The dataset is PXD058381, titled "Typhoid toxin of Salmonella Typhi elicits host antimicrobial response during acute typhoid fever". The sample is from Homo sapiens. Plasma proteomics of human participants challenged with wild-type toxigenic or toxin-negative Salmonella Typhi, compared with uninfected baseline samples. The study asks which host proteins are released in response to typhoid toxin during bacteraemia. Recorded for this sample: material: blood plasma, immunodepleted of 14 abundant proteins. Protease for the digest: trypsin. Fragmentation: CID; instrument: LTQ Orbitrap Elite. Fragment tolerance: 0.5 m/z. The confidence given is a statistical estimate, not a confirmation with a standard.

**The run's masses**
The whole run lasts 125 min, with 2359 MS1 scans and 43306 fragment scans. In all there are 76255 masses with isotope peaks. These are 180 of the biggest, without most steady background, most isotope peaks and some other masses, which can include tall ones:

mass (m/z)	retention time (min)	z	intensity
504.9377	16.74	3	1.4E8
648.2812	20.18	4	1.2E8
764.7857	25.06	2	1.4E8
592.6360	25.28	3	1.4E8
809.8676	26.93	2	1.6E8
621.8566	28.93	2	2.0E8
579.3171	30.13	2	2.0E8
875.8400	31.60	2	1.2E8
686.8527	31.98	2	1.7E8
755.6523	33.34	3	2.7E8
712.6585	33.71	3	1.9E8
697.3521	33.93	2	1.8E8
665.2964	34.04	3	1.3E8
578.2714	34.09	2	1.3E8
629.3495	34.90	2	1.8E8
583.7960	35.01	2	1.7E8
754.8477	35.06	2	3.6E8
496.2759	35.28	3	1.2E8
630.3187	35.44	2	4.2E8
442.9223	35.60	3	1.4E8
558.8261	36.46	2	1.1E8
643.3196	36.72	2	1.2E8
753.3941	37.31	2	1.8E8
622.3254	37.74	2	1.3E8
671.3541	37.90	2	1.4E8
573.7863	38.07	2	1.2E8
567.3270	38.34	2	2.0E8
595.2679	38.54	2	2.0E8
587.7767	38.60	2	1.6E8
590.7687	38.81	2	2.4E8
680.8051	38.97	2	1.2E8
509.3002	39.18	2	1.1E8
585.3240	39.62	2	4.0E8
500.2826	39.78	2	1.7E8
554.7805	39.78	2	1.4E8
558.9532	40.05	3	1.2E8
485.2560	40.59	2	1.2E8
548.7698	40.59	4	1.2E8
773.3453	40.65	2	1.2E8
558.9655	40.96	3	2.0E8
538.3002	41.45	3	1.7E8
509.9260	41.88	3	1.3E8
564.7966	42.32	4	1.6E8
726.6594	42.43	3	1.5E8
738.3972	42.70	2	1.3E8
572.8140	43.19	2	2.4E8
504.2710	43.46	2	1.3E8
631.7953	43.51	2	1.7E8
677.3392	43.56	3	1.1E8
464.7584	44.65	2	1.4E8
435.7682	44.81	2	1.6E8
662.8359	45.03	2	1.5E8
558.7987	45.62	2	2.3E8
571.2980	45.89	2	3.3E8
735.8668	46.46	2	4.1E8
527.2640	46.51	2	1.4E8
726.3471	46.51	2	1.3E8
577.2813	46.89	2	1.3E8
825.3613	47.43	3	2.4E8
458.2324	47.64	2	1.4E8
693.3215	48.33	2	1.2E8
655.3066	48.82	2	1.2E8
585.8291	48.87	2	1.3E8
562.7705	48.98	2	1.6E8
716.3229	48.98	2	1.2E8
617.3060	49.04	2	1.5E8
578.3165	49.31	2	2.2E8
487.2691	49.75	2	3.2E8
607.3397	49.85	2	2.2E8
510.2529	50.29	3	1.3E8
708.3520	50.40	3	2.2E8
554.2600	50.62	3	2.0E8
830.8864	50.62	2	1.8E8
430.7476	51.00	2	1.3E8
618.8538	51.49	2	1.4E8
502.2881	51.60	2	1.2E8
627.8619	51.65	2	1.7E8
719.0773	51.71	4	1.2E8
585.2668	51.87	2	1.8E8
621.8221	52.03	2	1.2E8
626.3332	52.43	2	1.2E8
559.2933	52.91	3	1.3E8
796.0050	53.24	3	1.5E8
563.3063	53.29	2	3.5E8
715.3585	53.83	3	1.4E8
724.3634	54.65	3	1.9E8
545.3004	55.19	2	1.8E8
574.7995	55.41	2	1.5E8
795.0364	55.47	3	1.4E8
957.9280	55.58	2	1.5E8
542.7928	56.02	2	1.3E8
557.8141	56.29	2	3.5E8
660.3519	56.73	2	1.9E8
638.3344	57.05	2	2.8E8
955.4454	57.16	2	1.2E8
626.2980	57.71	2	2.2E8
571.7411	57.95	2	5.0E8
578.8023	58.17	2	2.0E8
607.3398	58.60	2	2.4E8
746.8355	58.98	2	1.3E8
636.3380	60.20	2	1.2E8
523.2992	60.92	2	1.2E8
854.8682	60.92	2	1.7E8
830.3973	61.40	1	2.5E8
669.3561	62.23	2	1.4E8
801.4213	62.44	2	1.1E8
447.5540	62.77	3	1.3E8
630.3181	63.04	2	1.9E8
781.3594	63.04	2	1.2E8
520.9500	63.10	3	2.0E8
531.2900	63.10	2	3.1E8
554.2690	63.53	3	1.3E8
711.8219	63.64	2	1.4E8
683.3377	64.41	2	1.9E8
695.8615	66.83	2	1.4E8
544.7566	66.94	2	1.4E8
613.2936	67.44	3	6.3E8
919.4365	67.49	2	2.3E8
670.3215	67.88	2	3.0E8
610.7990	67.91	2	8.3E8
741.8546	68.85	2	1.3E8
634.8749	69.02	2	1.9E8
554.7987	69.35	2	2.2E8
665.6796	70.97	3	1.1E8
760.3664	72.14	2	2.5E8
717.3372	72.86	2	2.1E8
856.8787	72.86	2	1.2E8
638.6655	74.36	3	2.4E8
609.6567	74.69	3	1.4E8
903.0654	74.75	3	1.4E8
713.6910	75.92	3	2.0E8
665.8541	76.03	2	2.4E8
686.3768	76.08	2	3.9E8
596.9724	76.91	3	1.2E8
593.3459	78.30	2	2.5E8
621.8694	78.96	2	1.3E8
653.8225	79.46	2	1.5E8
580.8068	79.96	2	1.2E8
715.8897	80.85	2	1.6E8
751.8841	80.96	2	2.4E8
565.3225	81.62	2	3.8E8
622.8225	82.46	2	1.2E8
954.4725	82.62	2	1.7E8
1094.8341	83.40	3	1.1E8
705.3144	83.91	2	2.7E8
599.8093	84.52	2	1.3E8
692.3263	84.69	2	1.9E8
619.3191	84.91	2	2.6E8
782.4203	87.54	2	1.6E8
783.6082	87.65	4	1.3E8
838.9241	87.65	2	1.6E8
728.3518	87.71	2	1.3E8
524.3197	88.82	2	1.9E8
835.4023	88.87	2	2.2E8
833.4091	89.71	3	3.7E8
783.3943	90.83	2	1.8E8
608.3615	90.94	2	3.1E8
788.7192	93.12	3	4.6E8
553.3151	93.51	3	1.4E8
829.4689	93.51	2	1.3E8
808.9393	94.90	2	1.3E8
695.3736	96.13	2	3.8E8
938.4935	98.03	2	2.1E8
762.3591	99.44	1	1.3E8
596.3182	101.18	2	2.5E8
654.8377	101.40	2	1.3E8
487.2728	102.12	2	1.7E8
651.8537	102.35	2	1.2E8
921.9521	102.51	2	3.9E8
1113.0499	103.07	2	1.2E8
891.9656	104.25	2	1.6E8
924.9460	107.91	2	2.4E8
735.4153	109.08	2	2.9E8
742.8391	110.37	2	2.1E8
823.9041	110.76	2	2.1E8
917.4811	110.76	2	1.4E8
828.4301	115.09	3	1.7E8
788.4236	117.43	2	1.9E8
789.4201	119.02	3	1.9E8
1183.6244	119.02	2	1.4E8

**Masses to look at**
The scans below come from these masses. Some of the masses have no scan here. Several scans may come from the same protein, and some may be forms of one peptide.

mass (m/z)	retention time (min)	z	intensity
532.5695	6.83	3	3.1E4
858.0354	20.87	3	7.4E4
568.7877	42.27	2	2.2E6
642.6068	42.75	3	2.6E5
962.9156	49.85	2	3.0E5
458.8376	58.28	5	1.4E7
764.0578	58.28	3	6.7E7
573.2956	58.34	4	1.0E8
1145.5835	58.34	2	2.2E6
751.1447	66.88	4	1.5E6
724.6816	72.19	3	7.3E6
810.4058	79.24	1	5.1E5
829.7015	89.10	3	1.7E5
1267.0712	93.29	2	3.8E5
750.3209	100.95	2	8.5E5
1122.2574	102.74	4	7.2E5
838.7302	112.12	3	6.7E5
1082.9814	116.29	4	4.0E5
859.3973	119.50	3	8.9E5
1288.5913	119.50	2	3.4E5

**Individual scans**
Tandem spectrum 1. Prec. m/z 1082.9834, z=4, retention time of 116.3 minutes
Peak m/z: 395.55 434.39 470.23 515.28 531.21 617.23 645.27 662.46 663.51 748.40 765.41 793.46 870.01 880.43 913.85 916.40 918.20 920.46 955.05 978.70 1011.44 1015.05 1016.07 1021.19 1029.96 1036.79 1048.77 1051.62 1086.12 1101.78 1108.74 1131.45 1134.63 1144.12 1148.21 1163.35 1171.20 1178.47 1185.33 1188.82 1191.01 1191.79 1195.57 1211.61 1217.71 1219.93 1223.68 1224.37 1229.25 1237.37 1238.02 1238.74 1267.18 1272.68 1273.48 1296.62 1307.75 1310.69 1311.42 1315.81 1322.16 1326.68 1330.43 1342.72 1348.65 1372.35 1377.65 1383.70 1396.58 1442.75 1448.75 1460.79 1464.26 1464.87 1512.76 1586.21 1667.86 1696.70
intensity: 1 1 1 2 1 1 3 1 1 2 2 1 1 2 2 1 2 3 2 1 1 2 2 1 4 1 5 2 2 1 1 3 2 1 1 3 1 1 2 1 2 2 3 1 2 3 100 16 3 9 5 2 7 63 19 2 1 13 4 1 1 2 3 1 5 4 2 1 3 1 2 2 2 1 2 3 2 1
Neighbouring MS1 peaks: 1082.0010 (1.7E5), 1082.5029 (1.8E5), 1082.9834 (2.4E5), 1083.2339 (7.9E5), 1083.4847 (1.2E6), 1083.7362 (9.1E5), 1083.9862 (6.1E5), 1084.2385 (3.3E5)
Assignment: DTANLFPQTSLTLHMWPDTEGTFNVEC(+57.02)LTTDHYTGGMK, probability 0.90
Interpreted peaks: 515.28 b5+, 1131.45 y20++, 1191.01 y31+++, 1223.68 y11+, 1229.25 b22++, 1237.37 y22++, 1272.68 y33+++ or b12-NH3+, 1330.43 y23++, 1464.26 y25++, 1512.76 y13+

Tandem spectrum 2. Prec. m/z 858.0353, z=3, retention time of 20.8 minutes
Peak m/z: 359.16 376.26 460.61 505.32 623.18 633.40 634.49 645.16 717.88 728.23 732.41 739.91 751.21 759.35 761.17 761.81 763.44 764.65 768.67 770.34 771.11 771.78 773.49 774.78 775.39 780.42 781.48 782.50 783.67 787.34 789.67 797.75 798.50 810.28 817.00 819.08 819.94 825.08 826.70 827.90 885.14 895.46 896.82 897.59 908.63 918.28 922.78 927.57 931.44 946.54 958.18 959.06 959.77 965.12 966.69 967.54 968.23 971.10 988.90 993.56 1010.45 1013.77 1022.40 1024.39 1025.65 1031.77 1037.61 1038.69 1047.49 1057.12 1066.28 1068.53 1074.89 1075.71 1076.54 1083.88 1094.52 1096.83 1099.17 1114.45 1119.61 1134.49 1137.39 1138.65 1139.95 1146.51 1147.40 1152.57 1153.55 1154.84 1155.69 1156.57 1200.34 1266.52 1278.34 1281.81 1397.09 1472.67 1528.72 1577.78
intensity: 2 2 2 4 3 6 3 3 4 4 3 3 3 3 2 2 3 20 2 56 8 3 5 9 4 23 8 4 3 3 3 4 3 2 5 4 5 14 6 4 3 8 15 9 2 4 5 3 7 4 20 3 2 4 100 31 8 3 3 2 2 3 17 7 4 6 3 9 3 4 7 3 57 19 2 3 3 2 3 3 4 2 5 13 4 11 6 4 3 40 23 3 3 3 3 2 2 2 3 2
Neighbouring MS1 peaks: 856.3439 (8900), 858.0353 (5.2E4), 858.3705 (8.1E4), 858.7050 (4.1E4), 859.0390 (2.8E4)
Assignment: TYC(+57.02)SEPEKVDKD(-18.01)NEDFQESNR, probability 0.45 or TYC(+57.02)SEPEKVD(-18.01)KDNEDFQESNR, probability 0.40
Interpreted peaks (top candidate): 376.26 y3+, 505.32 y4+, 633.40 y5+, 634.49 y5+ 13C, 717.88 b12++, 739.91 y12++, 770.34 y19+++, 774.78 b13++, 780.42 y6+, 781.48 y6+ 13C, 895.46 y7+, 896.82 b15++, 966.69 y16++, 1022.40 y17-H2O++ or y17-NH3++, 1024.39 y8+, 1074.89 y18++, 1094.52 b9+, 1138.65 y9+, 1154.84 y19++, 1577.78 y13+

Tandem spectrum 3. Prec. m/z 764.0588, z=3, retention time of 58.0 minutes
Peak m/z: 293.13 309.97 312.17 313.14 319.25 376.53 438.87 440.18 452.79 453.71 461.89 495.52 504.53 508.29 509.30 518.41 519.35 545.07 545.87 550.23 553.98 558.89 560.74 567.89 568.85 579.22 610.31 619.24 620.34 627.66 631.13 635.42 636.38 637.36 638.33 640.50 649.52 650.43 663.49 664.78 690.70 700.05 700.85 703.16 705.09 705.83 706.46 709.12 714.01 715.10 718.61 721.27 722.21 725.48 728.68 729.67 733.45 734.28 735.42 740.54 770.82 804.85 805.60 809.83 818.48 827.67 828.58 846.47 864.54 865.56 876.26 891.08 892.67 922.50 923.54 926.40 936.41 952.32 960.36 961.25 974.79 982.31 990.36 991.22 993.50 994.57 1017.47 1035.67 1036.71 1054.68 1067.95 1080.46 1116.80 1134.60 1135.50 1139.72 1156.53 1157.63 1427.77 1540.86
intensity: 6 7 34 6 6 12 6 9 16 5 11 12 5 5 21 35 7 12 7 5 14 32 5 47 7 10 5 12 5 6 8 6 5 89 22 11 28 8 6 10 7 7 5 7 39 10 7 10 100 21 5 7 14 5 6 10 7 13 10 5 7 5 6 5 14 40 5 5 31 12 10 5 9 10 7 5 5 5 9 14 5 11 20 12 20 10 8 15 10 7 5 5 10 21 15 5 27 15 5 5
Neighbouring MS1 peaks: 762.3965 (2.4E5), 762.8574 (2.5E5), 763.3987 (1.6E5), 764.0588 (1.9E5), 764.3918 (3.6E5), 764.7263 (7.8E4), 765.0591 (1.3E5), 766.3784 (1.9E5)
Assignment: EGAIHREELVYELNPLDHR, probability 0.90
Interpreted peaks: 312.17 y2+, 319.25 y5++, 461.89 b8++, 508.29 b5+, 509.30 b9-H2O++, 518.41 b9++, 558.89 b10-H2O++, 567.89 b10++, 579.22 y9++, 619.24 y5-H2O+ or y10-H2O++, 637.36 y5+, 638.33 y5+ 13C, 640.50 b11-H2O++, 649.52 b11++, 705.09 b12-H2O++, 714.01 b12++, 733.45 y6-H2O+, 734.28 y6-NH3+, 818.48 b14-H2O++, 827.67 b14++, 846.47 y7-H2O+, 864.54 y7+, 865.56 y7+ 13C, 876.26 b15++, 922.50 b8+, 960.36 y15++, 990.36 b17++, 993.50 y8+, 994.57 y8+ 13C, 1017.47 y16++ or b9-H2O+, 1035.67 b9+, 1036.71 b9+ 13C, 1134.60 b10+, 1135.50 b10+ 13C, 1156.53 y9+, 1157.63 y9+ 13C

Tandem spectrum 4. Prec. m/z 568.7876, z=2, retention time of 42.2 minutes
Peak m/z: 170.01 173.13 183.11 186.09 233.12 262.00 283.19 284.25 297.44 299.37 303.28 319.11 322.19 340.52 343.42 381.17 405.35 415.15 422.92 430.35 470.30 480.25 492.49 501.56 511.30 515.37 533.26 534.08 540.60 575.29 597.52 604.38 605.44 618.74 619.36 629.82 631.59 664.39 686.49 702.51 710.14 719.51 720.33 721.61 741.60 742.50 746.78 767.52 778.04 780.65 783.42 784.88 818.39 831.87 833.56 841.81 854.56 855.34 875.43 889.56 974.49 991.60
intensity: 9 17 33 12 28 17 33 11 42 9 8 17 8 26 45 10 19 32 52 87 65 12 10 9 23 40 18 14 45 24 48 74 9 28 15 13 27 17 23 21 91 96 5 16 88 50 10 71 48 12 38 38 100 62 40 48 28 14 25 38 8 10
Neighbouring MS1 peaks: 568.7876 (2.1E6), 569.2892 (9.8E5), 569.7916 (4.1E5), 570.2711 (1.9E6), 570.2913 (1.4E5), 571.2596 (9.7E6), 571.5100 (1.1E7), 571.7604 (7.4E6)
Assignment: GPQLHADVGDK, probability 0.90
Interpreted peaks: 262.00 y2+, 283.19 b3+, 319.11 y3+, 533.26 y5+ or b5+, 540.60 y10++, 604.38 y6+, 605.44 y6+ 13C, 702.51 b7-NH3+, 719.51 b7+, 720.33 b7+ 13C, 741.60 y7+, 742.50 y7+ 13C, 818.39 b8+, 854.56 y8+, 875.43 b9+

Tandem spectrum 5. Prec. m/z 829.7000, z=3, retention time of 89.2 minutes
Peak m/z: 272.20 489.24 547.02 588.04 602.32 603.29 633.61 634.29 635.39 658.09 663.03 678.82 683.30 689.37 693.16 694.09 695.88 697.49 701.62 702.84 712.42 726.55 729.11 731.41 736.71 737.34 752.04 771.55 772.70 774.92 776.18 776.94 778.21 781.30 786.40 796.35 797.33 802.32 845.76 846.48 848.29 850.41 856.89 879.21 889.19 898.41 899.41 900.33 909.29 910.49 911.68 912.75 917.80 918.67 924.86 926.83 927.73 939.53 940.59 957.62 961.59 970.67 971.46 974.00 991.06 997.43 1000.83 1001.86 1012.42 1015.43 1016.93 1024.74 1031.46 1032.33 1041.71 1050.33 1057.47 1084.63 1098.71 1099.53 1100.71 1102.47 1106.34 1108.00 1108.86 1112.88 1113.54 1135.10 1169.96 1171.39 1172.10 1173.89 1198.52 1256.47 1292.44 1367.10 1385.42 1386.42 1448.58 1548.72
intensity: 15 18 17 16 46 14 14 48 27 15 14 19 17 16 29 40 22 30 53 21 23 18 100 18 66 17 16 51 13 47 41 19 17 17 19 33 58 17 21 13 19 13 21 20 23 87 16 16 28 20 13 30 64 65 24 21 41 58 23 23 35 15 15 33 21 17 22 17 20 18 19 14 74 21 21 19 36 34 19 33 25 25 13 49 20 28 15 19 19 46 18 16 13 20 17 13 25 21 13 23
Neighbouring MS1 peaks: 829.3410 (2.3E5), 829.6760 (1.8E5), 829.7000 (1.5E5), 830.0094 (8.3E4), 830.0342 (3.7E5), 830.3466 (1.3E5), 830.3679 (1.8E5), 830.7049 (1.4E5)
Assignment: SGAGT(-18.01)EDSAC(+57.02)IPWAYYSTVDQVK, probability 0.45 or SGAGTED(-18.01)SAC(+57.02)IPWAYYSTVDQVK, probability 0.20 or SGAGTE(-18.01)DSAC(+57.02)IPWAYYSTVDQVK, probability 0.10 or SGAGTEDS(-18.01)AC(+57.02)IPWAYYSTVDQVK, probability 0.05 or something unlisted, probability 0.20
Interpreted peaks (top candidate): 489.24 y4+, 658.09 b13++, 689.37 y6+, 729.11 y12++, 774.92 b15++, 776.18 y7+, 939.53 y8+, 940.59 y8+ 13C, 1031.46 b11+, 1032.33 b11+ 13C, 1057.47 b20++, 1102.47 y9+, 1108.00 y19++, 1171.39 b22++, 1172.10 y21++, 1385.42 b14+, 1386.42 b14+ 13C, 1548.72 b15+

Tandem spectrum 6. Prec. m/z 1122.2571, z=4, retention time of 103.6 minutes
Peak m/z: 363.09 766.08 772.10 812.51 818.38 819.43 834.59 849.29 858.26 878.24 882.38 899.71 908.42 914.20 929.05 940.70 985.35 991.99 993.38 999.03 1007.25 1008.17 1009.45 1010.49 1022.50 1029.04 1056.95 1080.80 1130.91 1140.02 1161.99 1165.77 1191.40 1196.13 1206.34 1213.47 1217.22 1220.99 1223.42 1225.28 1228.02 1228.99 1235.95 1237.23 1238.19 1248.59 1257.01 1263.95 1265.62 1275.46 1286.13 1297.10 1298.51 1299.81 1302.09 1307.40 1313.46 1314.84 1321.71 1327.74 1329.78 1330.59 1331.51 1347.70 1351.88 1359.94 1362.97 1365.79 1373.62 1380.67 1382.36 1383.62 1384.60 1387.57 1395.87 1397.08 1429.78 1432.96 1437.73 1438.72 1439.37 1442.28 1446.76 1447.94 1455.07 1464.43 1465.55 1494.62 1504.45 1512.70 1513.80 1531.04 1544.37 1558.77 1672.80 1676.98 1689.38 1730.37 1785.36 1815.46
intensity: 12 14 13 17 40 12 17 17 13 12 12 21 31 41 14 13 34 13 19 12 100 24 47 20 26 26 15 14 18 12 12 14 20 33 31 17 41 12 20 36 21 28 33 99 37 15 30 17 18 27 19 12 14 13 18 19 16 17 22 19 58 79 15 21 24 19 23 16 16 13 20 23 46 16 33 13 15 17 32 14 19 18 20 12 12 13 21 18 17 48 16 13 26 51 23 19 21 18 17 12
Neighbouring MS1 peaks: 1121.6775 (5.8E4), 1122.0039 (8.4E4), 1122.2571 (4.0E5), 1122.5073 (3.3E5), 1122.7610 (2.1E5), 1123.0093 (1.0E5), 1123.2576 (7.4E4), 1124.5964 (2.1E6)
Assignment: RDTANLFPQTSLTLHMWPDTEGTFNVEC(+57.02)LTTDHYTGGMK isolated at M+1, probability 0.75 or something unlisted, probability 0.25
Interpreted peaks: 818.38 b7+, 819.43 b7+ 13C, 908.42 y8+, 914.20 b16++, 1007.25 b17++, 1009.45 y9+, 1010.49 y9+ 13C, 1080.80 y19++, 1130.91 y20++, 1228.02 b21++ or y22-H2O++, 1237.23 y22++, 1257.01 b22++, 1307.40 b23++, 1329.78 y23++, 1380.67 b24++, 1383.62 y12+, 1384.60 b36+++, 1395.87 y24++, 1437.73 b25++, 1464.43 y25++, 1494.62 y13-H2O+, 1512.70 y13+, 1513.80 y13+ 13C, 1558.77 b14+

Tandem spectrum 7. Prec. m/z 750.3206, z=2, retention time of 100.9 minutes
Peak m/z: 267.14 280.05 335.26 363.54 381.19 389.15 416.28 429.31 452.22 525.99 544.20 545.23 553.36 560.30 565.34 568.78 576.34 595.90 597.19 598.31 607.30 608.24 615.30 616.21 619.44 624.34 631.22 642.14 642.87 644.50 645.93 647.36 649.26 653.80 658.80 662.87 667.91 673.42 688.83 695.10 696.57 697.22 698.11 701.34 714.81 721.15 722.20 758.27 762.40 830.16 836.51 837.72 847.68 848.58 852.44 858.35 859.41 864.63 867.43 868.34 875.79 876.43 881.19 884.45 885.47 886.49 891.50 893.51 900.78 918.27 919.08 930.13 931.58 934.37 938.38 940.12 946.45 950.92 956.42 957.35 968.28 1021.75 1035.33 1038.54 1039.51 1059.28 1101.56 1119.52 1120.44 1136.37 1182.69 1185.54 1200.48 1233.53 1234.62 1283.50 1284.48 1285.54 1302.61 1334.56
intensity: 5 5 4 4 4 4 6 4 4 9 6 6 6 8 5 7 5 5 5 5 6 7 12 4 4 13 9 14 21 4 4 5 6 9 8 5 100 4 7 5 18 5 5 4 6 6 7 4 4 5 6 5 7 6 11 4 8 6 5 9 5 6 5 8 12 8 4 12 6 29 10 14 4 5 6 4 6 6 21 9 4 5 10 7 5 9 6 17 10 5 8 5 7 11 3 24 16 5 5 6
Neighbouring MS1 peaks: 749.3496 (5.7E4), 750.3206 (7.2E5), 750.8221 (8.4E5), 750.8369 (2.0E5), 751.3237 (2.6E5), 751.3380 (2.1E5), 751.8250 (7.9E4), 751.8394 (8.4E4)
Assignment: VVTFC(+57.02)DYAYNTF, probability 0.99
Interpreted peaks: 267.14 y2+, 381.19 y3+, 429.31 b4-H2O+, 544.20 y4+, 598.31 y5-NH3+, 607.30 b5+, 615.30 y5+, 616.21 y5+ 13C, 867.43 b7-H2O+, 876.43 y7-NH3+, 885.47 b7+, 886.49 b7+ 13C, 893.51 y7+, 938.38 b8-H2O+, 956.42 b8+, 957.35 b8+ 13C, 1035.33 y8-H2O+, 1101.56 b9-H2O+, 1119.52 b9+, 1120.44 b9+ 13C, 1200.48 y9+, 1233.53 b10+, 1234.62 b10+ 13C, 1283.50 y10-H2O+, 1334.56 b11+

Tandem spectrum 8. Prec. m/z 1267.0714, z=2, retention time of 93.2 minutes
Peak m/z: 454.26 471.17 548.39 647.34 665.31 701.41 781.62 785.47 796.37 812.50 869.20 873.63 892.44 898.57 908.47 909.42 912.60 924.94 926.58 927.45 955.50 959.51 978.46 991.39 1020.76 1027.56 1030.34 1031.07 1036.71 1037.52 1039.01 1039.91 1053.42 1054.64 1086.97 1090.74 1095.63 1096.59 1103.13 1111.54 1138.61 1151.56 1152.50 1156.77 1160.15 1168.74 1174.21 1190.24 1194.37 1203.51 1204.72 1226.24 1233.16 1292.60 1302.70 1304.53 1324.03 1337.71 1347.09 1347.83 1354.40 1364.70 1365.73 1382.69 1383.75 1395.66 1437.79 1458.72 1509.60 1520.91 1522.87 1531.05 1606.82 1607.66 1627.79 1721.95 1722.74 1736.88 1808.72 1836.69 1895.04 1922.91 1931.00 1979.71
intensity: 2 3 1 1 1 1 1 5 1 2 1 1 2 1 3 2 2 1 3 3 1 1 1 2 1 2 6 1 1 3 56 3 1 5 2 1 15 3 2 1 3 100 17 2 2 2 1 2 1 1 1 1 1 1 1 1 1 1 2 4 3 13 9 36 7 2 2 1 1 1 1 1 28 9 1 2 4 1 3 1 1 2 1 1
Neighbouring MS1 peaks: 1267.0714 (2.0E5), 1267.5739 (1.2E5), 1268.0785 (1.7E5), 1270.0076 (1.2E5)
Assignment: TLEIPGNSDPNMIPD(-18.01)GDFNSYVR, probability 0.45 or TLEIPGNSDPNMIPDGD(-18.01)FNSYVR, probability 0.45
Interpreted peaks (top candidate): 785.47 y6+, 927.45 b9+, 1037.52 y9-NH3+, 1039.01 y19++, 1054.64 y9+, 1095.63 y20++, 1138.61 b11+, 1151.56 y10+, 1152.50 y10+ 13C, 1160.15 y21++, 1364.70 b13-H2O+, 1382.69 b13+, 1383.75 b13+ 13C, 1395.66 y12+, 1606.82 y14+, 1607.66 y14+ 13C, 1808.72 y16+

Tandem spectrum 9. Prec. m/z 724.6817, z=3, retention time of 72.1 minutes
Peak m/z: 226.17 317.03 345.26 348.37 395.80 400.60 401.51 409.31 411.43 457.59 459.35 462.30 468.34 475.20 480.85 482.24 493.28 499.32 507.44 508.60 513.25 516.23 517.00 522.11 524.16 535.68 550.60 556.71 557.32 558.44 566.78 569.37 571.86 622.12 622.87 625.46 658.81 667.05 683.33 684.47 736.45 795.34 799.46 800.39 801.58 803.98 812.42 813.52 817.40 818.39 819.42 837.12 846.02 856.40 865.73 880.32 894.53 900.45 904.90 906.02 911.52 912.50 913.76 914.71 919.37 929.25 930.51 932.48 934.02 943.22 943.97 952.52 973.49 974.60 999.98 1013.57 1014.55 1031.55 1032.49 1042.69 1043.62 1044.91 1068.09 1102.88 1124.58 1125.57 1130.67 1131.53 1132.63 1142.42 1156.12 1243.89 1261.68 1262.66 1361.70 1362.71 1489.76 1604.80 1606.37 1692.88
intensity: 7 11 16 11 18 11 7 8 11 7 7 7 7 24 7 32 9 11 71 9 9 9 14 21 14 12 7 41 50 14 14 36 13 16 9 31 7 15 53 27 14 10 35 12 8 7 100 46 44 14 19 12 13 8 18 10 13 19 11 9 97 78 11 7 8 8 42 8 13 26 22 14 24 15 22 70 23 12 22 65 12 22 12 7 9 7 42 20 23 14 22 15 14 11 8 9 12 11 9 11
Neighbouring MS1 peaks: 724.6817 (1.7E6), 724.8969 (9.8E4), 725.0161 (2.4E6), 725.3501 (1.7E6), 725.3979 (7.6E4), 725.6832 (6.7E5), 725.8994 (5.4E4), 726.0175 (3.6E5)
Assignment: none found

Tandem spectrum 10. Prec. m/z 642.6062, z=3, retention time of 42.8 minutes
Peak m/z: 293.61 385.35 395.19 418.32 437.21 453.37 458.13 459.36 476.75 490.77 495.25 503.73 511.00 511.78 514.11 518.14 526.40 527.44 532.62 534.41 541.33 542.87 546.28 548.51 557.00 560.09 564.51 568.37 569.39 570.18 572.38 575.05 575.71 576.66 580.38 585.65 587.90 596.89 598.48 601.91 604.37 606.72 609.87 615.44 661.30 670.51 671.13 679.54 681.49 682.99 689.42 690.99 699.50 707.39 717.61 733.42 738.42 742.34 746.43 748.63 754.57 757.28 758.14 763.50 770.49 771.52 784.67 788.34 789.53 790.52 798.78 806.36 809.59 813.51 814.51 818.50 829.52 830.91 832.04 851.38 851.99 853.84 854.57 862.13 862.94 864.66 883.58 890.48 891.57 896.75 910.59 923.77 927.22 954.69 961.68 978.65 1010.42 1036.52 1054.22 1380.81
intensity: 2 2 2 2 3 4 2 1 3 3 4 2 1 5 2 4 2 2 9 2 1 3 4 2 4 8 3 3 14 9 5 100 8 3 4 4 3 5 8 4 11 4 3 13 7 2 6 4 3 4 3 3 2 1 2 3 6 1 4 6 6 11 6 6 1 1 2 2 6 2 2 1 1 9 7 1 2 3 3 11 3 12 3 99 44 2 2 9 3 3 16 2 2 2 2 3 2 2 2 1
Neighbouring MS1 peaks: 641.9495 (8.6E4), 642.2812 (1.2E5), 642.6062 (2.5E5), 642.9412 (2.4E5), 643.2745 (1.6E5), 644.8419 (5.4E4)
Assignment: no reliable match

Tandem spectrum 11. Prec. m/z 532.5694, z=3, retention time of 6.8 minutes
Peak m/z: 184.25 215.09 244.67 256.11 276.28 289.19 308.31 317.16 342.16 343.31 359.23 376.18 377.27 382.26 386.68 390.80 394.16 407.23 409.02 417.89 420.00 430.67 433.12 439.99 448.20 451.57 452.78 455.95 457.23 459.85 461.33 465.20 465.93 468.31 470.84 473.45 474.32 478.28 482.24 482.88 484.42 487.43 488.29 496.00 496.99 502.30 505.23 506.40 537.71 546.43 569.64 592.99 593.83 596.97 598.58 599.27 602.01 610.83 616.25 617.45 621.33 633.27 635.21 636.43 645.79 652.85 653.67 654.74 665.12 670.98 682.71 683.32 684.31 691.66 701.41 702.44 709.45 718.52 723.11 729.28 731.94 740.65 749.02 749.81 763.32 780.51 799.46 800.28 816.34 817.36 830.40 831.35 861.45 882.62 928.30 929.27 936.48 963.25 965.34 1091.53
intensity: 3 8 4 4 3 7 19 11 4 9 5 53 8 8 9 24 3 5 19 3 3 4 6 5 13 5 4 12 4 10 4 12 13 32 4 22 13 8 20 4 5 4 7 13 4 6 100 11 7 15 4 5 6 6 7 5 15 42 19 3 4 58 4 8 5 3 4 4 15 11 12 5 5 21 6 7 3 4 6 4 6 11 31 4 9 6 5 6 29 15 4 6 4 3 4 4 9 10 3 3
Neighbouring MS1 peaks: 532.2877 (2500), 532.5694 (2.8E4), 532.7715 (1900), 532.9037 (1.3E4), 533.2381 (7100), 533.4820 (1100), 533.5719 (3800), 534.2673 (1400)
Assignment: VDKDNEDFQESNR, probability 0.90
Interpreted peaks: 215.09 b2+, 289.19 y2+, 317.16 y5++, 343.31 b3+, 376.18 y3+, 377.27 y3+ 13C, 390.80 y6++, 409.02 b7++, 448.20 y7++, 473.45 b8-H2O++, 482.24 b8++, 505.23 y4+, 506.40 y4+ 13C, 546.43 b9++, 602.01 b10-H2O++, 610.83 b10++, 616.25 y5-NH3+, 617.45 y5-NH3+ 13C, 633.27 y5+, 691.66 y11++, 701.41 b6+, 749.02 y12++, 763.32 y6-NH3+, 816.34 b7+, 817.36 b7+ 13C, 963.25 b8+, 1091.53 b9+

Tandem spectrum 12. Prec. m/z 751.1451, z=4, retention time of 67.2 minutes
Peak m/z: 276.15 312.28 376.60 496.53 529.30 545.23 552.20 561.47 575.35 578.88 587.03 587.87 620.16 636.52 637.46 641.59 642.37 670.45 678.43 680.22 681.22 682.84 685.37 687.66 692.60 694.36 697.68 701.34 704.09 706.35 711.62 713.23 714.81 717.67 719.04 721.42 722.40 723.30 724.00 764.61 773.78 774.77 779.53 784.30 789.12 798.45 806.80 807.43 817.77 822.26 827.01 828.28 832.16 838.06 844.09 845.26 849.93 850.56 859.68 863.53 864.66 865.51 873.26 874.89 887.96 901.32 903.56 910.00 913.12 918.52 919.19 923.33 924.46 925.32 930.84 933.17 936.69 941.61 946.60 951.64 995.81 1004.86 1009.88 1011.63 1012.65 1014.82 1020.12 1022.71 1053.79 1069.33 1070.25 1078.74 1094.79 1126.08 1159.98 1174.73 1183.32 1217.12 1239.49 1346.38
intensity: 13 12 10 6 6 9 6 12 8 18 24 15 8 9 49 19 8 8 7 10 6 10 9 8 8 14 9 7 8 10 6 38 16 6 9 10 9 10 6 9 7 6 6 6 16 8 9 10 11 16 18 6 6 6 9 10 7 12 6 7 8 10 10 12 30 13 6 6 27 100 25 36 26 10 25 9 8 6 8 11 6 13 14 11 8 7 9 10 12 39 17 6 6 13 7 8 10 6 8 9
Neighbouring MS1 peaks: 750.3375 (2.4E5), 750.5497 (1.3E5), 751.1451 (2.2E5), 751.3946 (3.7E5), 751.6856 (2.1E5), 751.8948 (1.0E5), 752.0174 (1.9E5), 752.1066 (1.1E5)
Assignment: VLQIEKEGAIHREELVYELNPLDHR isolated at M+1, probability 0.45 or VLQIEKEGAIHREELVYELN(+0.98)PLDHR, probability 0.25 or something unlisted, probability 0.30
Interpreted peaks (top candidate): 312.28 y2+, 545.23 b14+++, 578.88 y9++, 637.46 y5+, 694.36 b6-NH3+, 711.62 b6+, 713.23 b18+++, 849.93 y21+++, 864.66 y7+ or b15-H2O++, 887.96 y22+++, 923.33 b16++, 1004.86 b17++, 1069.33 b18++, 1126.08 b19++

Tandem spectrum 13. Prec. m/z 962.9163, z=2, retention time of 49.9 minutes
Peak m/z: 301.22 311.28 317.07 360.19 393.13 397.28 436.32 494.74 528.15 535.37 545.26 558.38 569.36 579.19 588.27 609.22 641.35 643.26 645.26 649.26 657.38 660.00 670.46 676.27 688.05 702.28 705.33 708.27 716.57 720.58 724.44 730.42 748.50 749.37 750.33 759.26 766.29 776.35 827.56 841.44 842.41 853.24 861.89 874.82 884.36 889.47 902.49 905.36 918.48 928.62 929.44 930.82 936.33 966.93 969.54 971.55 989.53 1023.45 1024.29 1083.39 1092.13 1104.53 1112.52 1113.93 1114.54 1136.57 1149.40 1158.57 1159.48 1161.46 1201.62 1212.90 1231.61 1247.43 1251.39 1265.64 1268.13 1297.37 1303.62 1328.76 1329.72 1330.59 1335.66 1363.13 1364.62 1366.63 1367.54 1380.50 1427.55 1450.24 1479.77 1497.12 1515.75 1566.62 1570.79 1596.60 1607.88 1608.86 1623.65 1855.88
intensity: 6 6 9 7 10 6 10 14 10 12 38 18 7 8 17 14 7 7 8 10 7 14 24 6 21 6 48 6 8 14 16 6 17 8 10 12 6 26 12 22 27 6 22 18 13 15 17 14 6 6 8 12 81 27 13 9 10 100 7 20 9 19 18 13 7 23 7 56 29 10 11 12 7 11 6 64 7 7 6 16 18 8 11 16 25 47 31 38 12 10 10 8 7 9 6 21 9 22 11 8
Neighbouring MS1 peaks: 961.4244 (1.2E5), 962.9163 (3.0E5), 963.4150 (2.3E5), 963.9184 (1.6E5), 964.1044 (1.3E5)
Assignment: AMVGSDVELSC(+57.02)AC(+57.02)PEGSR, probability 0.90
Interpreted peaks: 301.22 y3-H2O+, 545.26 y5+, 643.26 b7-NH3+, 705.33 y6+, 759.26 y7-NH3+, 776.35 y7+, 861.89 y16++, 884.36 b9-H2O+, 902.49 b9+, 936.33 y8+, 971.55 b10-H2O+, 989.53 b10+, 1023.45 y9+, 1024.29 y9+ 13C, 1136.57 y10+, 1149.40 b11+, 1265.64 y11+, 1364.62 y12+, 1380.50 b13+, 1479.77 y13+, 1566.62 y14+, 1623.65 y15+

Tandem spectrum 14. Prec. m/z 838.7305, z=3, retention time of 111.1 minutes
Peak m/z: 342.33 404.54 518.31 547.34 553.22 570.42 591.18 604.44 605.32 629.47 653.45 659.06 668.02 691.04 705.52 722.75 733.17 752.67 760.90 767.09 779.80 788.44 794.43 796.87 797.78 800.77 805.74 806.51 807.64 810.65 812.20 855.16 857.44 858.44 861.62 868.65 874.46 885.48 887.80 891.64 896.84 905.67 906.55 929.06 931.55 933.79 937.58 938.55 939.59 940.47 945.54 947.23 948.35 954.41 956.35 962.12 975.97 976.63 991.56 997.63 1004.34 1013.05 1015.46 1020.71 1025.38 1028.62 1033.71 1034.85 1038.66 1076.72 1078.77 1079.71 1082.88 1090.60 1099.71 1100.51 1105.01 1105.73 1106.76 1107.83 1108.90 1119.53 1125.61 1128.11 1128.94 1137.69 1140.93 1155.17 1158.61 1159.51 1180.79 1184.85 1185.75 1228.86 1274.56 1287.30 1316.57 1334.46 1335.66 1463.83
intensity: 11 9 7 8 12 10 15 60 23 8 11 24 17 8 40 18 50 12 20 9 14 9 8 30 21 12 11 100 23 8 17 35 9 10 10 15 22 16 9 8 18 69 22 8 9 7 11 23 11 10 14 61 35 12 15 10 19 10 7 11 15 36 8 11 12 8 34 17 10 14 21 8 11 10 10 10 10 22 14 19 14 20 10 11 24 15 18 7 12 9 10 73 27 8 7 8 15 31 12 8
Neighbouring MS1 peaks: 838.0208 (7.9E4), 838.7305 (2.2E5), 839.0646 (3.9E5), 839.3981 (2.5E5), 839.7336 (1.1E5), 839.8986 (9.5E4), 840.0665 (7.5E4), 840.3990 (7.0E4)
Assignment: VVTFC(+57.02)DYAYNTFQVTTGGMVLK, probability 0.99
Interpreted peaks: 342.33 y3-NH3+, 547.34 y5+, 591.18 y11++, 604.44 y6+, 605.32 y6+ 13C, 659.06 b11-H2O++, 668.02 b11++, 705.52 y7+, 805.74 b13++, 806.51 y8+, 807.64 y8+ 13C, 855.16 b14++, 857.44 a7+, 885.48 b7+, 905.67 y9+ or b15++, 938.55 b8-H2O+, 939.59 b8-H2O+ 13C, 947.23 b16-H2O++, 1013.05 b18++, 1033.71 y10+, 1078.77 b19++, 1119.53 b9+, 1128.11 b20++, 1158.61 y20++, 1180.79 y11+, 1184.85 b21++

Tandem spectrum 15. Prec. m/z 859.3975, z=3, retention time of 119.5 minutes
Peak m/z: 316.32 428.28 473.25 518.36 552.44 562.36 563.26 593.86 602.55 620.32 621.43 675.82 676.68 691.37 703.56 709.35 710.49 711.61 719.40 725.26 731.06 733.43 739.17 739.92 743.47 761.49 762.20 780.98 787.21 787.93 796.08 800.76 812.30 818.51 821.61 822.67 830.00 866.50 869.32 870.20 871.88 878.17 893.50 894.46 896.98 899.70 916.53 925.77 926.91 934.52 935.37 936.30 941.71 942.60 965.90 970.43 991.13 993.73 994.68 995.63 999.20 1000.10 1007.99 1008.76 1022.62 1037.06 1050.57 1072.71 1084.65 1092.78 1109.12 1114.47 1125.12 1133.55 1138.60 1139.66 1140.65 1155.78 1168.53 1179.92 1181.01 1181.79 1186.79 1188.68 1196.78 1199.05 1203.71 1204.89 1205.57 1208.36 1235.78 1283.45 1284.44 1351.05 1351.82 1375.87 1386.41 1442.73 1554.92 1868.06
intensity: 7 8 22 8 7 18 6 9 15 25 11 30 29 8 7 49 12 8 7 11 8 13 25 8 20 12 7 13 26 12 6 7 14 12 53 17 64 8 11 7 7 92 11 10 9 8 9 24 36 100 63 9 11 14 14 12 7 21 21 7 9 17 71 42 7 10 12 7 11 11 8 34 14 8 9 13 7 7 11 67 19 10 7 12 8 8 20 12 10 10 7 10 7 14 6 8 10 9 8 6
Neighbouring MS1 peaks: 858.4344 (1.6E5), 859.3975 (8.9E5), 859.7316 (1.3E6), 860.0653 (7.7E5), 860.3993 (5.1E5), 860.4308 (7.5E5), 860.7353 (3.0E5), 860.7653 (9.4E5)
Assignment: NSLLGM(+15.99)EGANSIFSGFLLFPDMEA, probability 0.90
Interpreted peaks: 428.28 b4+, 562.36 y5+, 563.26 y5+ 13C, 602.55 b12++, 675.82 b13++, 691.37 y6-H2O+, 709.35 y6+, 710.49 y6+ 13C, 719.40 b14++, 733.43 a7+, 739.17 b15-H2O++, 743.47 b7-H2O+, 761.49 b7+, 818.51 b8+, 821.61 b16++, 869.32 b17-H2O++, 878.17 b17++, 925.77 b18-H2O++, 934.52 b18++, 999.20 b19-H2O++, 1007.99 b19++, 1072.71 b11-H2O+, 1114.47 b21++, 1139.66 y10+, 1140.65 y10+ 13C, 1179.92 b22++, 1186.79 b12-NH3+, 1203.71 b12+, 1204.89 b12+ 13C, 1868.06 b18+

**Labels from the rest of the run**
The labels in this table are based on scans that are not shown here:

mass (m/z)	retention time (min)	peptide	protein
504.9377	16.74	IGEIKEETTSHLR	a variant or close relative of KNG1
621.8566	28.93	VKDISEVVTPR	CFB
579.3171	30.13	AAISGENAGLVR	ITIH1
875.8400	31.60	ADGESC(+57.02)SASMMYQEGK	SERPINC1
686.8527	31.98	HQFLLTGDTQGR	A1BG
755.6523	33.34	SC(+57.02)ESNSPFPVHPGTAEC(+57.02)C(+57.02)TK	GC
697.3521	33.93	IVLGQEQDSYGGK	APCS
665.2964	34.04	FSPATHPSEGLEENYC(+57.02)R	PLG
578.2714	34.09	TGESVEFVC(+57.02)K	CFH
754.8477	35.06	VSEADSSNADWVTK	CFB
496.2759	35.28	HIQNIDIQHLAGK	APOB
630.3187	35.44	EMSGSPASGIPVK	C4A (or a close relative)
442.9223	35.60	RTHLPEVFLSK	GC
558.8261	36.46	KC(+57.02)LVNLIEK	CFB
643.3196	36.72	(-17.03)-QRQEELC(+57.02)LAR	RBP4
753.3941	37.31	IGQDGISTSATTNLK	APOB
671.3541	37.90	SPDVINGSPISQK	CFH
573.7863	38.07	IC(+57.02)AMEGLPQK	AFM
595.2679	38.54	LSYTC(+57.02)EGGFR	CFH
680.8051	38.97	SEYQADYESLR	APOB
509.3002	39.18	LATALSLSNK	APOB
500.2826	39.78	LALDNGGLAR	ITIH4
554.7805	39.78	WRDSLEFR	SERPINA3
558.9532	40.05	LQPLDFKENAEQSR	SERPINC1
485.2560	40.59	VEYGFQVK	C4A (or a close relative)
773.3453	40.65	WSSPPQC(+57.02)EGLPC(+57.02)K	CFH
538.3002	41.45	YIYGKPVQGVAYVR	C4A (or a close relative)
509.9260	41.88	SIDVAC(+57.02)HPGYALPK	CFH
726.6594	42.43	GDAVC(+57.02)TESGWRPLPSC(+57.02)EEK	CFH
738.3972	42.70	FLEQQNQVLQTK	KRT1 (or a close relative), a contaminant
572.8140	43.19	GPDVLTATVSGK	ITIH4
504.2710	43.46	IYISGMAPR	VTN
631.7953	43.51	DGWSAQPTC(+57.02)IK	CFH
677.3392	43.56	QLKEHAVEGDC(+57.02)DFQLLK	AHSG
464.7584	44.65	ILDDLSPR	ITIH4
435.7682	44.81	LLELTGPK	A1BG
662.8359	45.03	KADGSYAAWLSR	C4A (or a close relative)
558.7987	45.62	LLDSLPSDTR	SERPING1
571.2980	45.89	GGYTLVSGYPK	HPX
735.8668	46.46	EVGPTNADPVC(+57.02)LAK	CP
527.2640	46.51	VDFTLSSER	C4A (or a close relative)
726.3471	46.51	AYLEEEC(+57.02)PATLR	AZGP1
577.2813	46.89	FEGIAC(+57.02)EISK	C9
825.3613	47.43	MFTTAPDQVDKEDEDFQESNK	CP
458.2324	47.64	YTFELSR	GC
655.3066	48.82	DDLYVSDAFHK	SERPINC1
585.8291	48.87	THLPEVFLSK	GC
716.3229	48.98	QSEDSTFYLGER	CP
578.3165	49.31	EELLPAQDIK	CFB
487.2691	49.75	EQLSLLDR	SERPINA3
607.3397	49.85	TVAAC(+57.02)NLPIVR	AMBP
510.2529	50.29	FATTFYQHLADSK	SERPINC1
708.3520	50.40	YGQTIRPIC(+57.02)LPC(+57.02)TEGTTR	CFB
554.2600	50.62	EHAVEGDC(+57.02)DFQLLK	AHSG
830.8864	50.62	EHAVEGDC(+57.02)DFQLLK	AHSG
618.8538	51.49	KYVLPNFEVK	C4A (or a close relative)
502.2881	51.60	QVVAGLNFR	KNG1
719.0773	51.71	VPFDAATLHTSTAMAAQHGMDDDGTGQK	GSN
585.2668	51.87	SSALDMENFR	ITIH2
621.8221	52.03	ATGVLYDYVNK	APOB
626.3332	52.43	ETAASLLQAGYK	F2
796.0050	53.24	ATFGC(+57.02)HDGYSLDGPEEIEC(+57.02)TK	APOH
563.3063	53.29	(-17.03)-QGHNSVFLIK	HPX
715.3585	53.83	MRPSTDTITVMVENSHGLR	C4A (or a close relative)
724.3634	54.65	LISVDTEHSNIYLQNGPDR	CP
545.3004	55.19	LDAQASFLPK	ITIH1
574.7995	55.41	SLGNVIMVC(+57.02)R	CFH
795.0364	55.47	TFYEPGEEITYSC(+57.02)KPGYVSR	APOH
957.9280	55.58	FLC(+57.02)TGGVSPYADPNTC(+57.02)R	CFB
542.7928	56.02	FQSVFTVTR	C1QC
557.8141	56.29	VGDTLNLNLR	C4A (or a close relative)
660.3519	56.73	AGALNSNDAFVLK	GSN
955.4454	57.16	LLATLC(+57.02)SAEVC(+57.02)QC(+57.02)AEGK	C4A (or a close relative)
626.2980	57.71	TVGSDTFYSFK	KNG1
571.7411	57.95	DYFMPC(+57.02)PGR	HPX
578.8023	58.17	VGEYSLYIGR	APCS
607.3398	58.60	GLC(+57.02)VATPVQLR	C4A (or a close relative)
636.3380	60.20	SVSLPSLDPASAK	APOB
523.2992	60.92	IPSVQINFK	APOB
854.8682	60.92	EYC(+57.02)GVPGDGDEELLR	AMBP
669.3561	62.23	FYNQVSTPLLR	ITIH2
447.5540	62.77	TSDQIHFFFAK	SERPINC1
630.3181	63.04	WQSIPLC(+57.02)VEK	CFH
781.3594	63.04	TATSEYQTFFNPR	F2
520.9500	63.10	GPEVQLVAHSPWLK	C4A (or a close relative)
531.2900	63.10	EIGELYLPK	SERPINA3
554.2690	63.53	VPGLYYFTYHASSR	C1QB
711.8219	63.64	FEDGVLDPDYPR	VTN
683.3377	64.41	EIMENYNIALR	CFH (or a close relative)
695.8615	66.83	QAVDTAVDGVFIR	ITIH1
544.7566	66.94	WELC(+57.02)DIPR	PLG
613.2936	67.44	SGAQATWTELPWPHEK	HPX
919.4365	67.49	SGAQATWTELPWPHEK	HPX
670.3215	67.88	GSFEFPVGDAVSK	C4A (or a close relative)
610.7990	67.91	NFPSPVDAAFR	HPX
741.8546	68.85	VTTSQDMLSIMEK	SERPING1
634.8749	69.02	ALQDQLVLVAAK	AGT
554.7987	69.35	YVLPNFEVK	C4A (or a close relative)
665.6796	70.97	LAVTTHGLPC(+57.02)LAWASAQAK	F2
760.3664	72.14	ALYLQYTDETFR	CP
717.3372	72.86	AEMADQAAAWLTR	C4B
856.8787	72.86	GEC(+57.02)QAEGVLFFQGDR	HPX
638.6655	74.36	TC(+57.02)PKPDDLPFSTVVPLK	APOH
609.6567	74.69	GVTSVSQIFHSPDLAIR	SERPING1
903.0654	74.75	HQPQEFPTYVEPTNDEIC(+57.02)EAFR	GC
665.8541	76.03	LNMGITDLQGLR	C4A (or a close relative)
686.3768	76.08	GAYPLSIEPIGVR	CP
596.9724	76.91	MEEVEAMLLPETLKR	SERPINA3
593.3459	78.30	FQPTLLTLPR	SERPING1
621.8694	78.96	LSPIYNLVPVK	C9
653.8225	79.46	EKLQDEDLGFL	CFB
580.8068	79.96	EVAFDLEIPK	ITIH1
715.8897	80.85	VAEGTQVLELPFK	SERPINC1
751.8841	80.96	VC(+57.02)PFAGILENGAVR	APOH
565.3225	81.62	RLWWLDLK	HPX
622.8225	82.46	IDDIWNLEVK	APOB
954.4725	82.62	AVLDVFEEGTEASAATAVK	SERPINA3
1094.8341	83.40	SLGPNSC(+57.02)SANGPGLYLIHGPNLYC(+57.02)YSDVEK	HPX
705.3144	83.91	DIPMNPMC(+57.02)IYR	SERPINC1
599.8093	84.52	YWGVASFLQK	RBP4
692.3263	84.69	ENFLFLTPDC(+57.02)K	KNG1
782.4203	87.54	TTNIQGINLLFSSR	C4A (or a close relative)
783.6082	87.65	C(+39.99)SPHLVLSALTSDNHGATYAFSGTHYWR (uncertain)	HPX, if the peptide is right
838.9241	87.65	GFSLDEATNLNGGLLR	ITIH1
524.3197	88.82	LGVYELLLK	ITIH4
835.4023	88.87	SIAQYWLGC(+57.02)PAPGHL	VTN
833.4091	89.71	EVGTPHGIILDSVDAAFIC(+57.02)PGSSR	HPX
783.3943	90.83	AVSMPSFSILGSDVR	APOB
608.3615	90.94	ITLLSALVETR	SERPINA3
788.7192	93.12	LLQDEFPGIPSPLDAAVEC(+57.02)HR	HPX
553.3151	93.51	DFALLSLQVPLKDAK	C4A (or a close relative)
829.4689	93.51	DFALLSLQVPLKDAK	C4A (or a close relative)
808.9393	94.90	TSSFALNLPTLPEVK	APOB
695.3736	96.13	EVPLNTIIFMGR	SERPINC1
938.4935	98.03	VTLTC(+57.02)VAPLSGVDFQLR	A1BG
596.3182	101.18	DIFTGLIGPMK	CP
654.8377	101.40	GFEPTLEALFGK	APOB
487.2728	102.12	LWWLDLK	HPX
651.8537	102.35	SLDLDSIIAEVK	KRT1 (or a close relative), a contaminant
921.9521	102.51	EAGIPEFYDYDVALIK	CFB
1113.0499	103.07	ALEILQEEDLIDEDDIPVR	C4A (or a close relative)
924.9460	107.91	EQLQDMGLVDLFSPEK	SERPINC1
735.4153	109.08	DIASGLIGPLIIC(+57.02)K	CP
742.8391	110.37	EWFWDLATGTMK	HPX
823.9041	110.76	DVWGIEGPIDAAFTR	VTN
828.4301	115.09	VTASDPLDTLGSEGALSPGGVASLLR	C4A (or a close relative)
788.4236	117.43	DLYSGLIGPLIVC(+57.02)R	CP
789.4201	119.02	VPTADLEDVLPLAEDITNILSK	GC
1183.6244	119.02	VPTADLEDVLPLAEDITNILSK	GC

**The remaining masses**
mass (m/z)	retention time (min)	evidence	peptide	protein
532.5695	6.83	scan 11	VDKDNEDFQESNR	CP
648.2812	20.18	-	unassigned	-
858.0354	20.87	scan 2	TYC(+57.02)SEPEKVDKD(-18.01)NEDFQESNR (site uncertain)	CP
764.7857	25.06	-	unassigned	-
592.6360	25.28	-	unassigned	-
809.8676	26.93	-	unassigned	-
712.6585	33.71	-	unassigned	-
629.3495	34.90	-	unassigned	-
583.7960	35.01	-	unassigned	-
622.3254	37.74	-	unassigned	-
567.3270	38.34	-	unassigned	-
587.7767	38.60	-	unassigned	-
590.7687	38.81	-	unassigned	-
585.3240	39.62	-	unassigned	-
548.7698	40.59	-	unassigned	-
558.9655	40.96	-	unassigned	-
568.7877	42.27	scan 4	GPQLHADVGDK	CP
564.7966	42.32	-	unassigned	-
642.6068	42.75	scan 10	unassigned	-
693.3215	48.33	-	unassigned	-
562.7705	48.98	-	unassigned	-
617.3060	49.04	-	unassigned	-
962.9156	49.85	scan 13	AMVGSDVELSC(+57.02)AC(+57.02)PEGSR	ICOSLG
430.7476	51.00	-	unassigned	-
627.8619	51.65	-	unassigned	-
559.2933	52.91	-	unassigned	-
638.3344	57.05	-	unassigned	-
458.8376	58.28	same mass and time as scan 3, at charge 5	EGAIHREELVYELNPLDHR	C4A (or a close relative)
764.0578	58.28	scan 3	EGAIHREELVYELNPLDHR	C4A (or a close relative)
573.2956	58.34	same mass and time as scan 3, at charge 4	EGAIHREELVYELNPLDHR	C4A (or a close relative)
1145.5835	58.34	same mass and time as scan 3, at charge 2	EGAIHREELVYELNPLDHR	C4A (or a close relative)
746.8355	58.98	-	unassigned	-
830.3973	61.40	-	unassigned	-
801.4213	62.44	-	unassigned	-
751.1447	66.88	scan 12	VLQIEKEGAIHREELVYELNPLDHR isolated at M+1 (only a guess)	C4A (or a close relative), if the peptide is right
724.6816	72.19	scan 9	unassigned	-
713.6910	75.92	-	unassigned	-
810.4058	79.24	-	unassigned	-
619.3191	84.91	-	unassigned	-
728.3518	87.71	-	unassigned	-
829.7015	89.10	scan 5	SGAGT(-18.01)EDSAC(+57.02)IPWAYYSTVDQVK (site uncertain)	CP
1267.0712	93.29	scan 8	TLEIPGNSDPNMIPD(-18.01)GDFNSYVR (site uncertain)	C4A (or a close relative)
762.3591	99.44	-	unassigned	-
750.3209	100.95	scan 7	VVTFC(+57.02)DYAYNTF	C1QB
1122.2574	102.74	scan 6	RDTANLFPQTSLTLHMWPDTEGTFNVEC(+57.02)LTTDHYTGGMK isolated at M+1 (uncertain)	CP, if the peptide is right
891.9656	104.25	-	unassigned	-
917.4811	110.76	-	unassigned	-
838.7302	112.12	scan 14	VVTFC(+57.02)DYAYNTFQVTTGGMVLK	C1QB
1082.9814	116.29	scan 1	DTANLFPQTSLTLHMWPDTEGTFNVEC(+57.02)LTTDHYTGGMK	CP
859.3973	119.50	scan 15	NSLLGM(+15.99)EGANSIFSGFLLFPDMEA	C1QB
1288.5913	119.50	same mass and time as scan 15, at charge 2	NSLLGM(+15.99)EGANSIFSGFLLFPDMEA	C1QB

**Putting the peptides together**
- Scans 1, 2, 4, 5 and 11: 5 peptides of Ceruloplasmin (CP, P00450). These scans cover residues 238-258, 673-710, 809-819 and 865-887 of its 1065 residues. Scan 6 may belong here too.
- Scans 3 and 8: 2 peptides of Complement C4-A (C4A, P0C0L4). These scans cover residues 936-954 and 957-979 of its 1744 residues. Each could also come from a close relative. Scan 12 may belong here too.
- Scans 7, 14 and 15: 3 peptides of Complement C1q subcomponent subunit B (C1QB, P02746). These scans cover residues 194-215 and 230-253 of its 253 residues.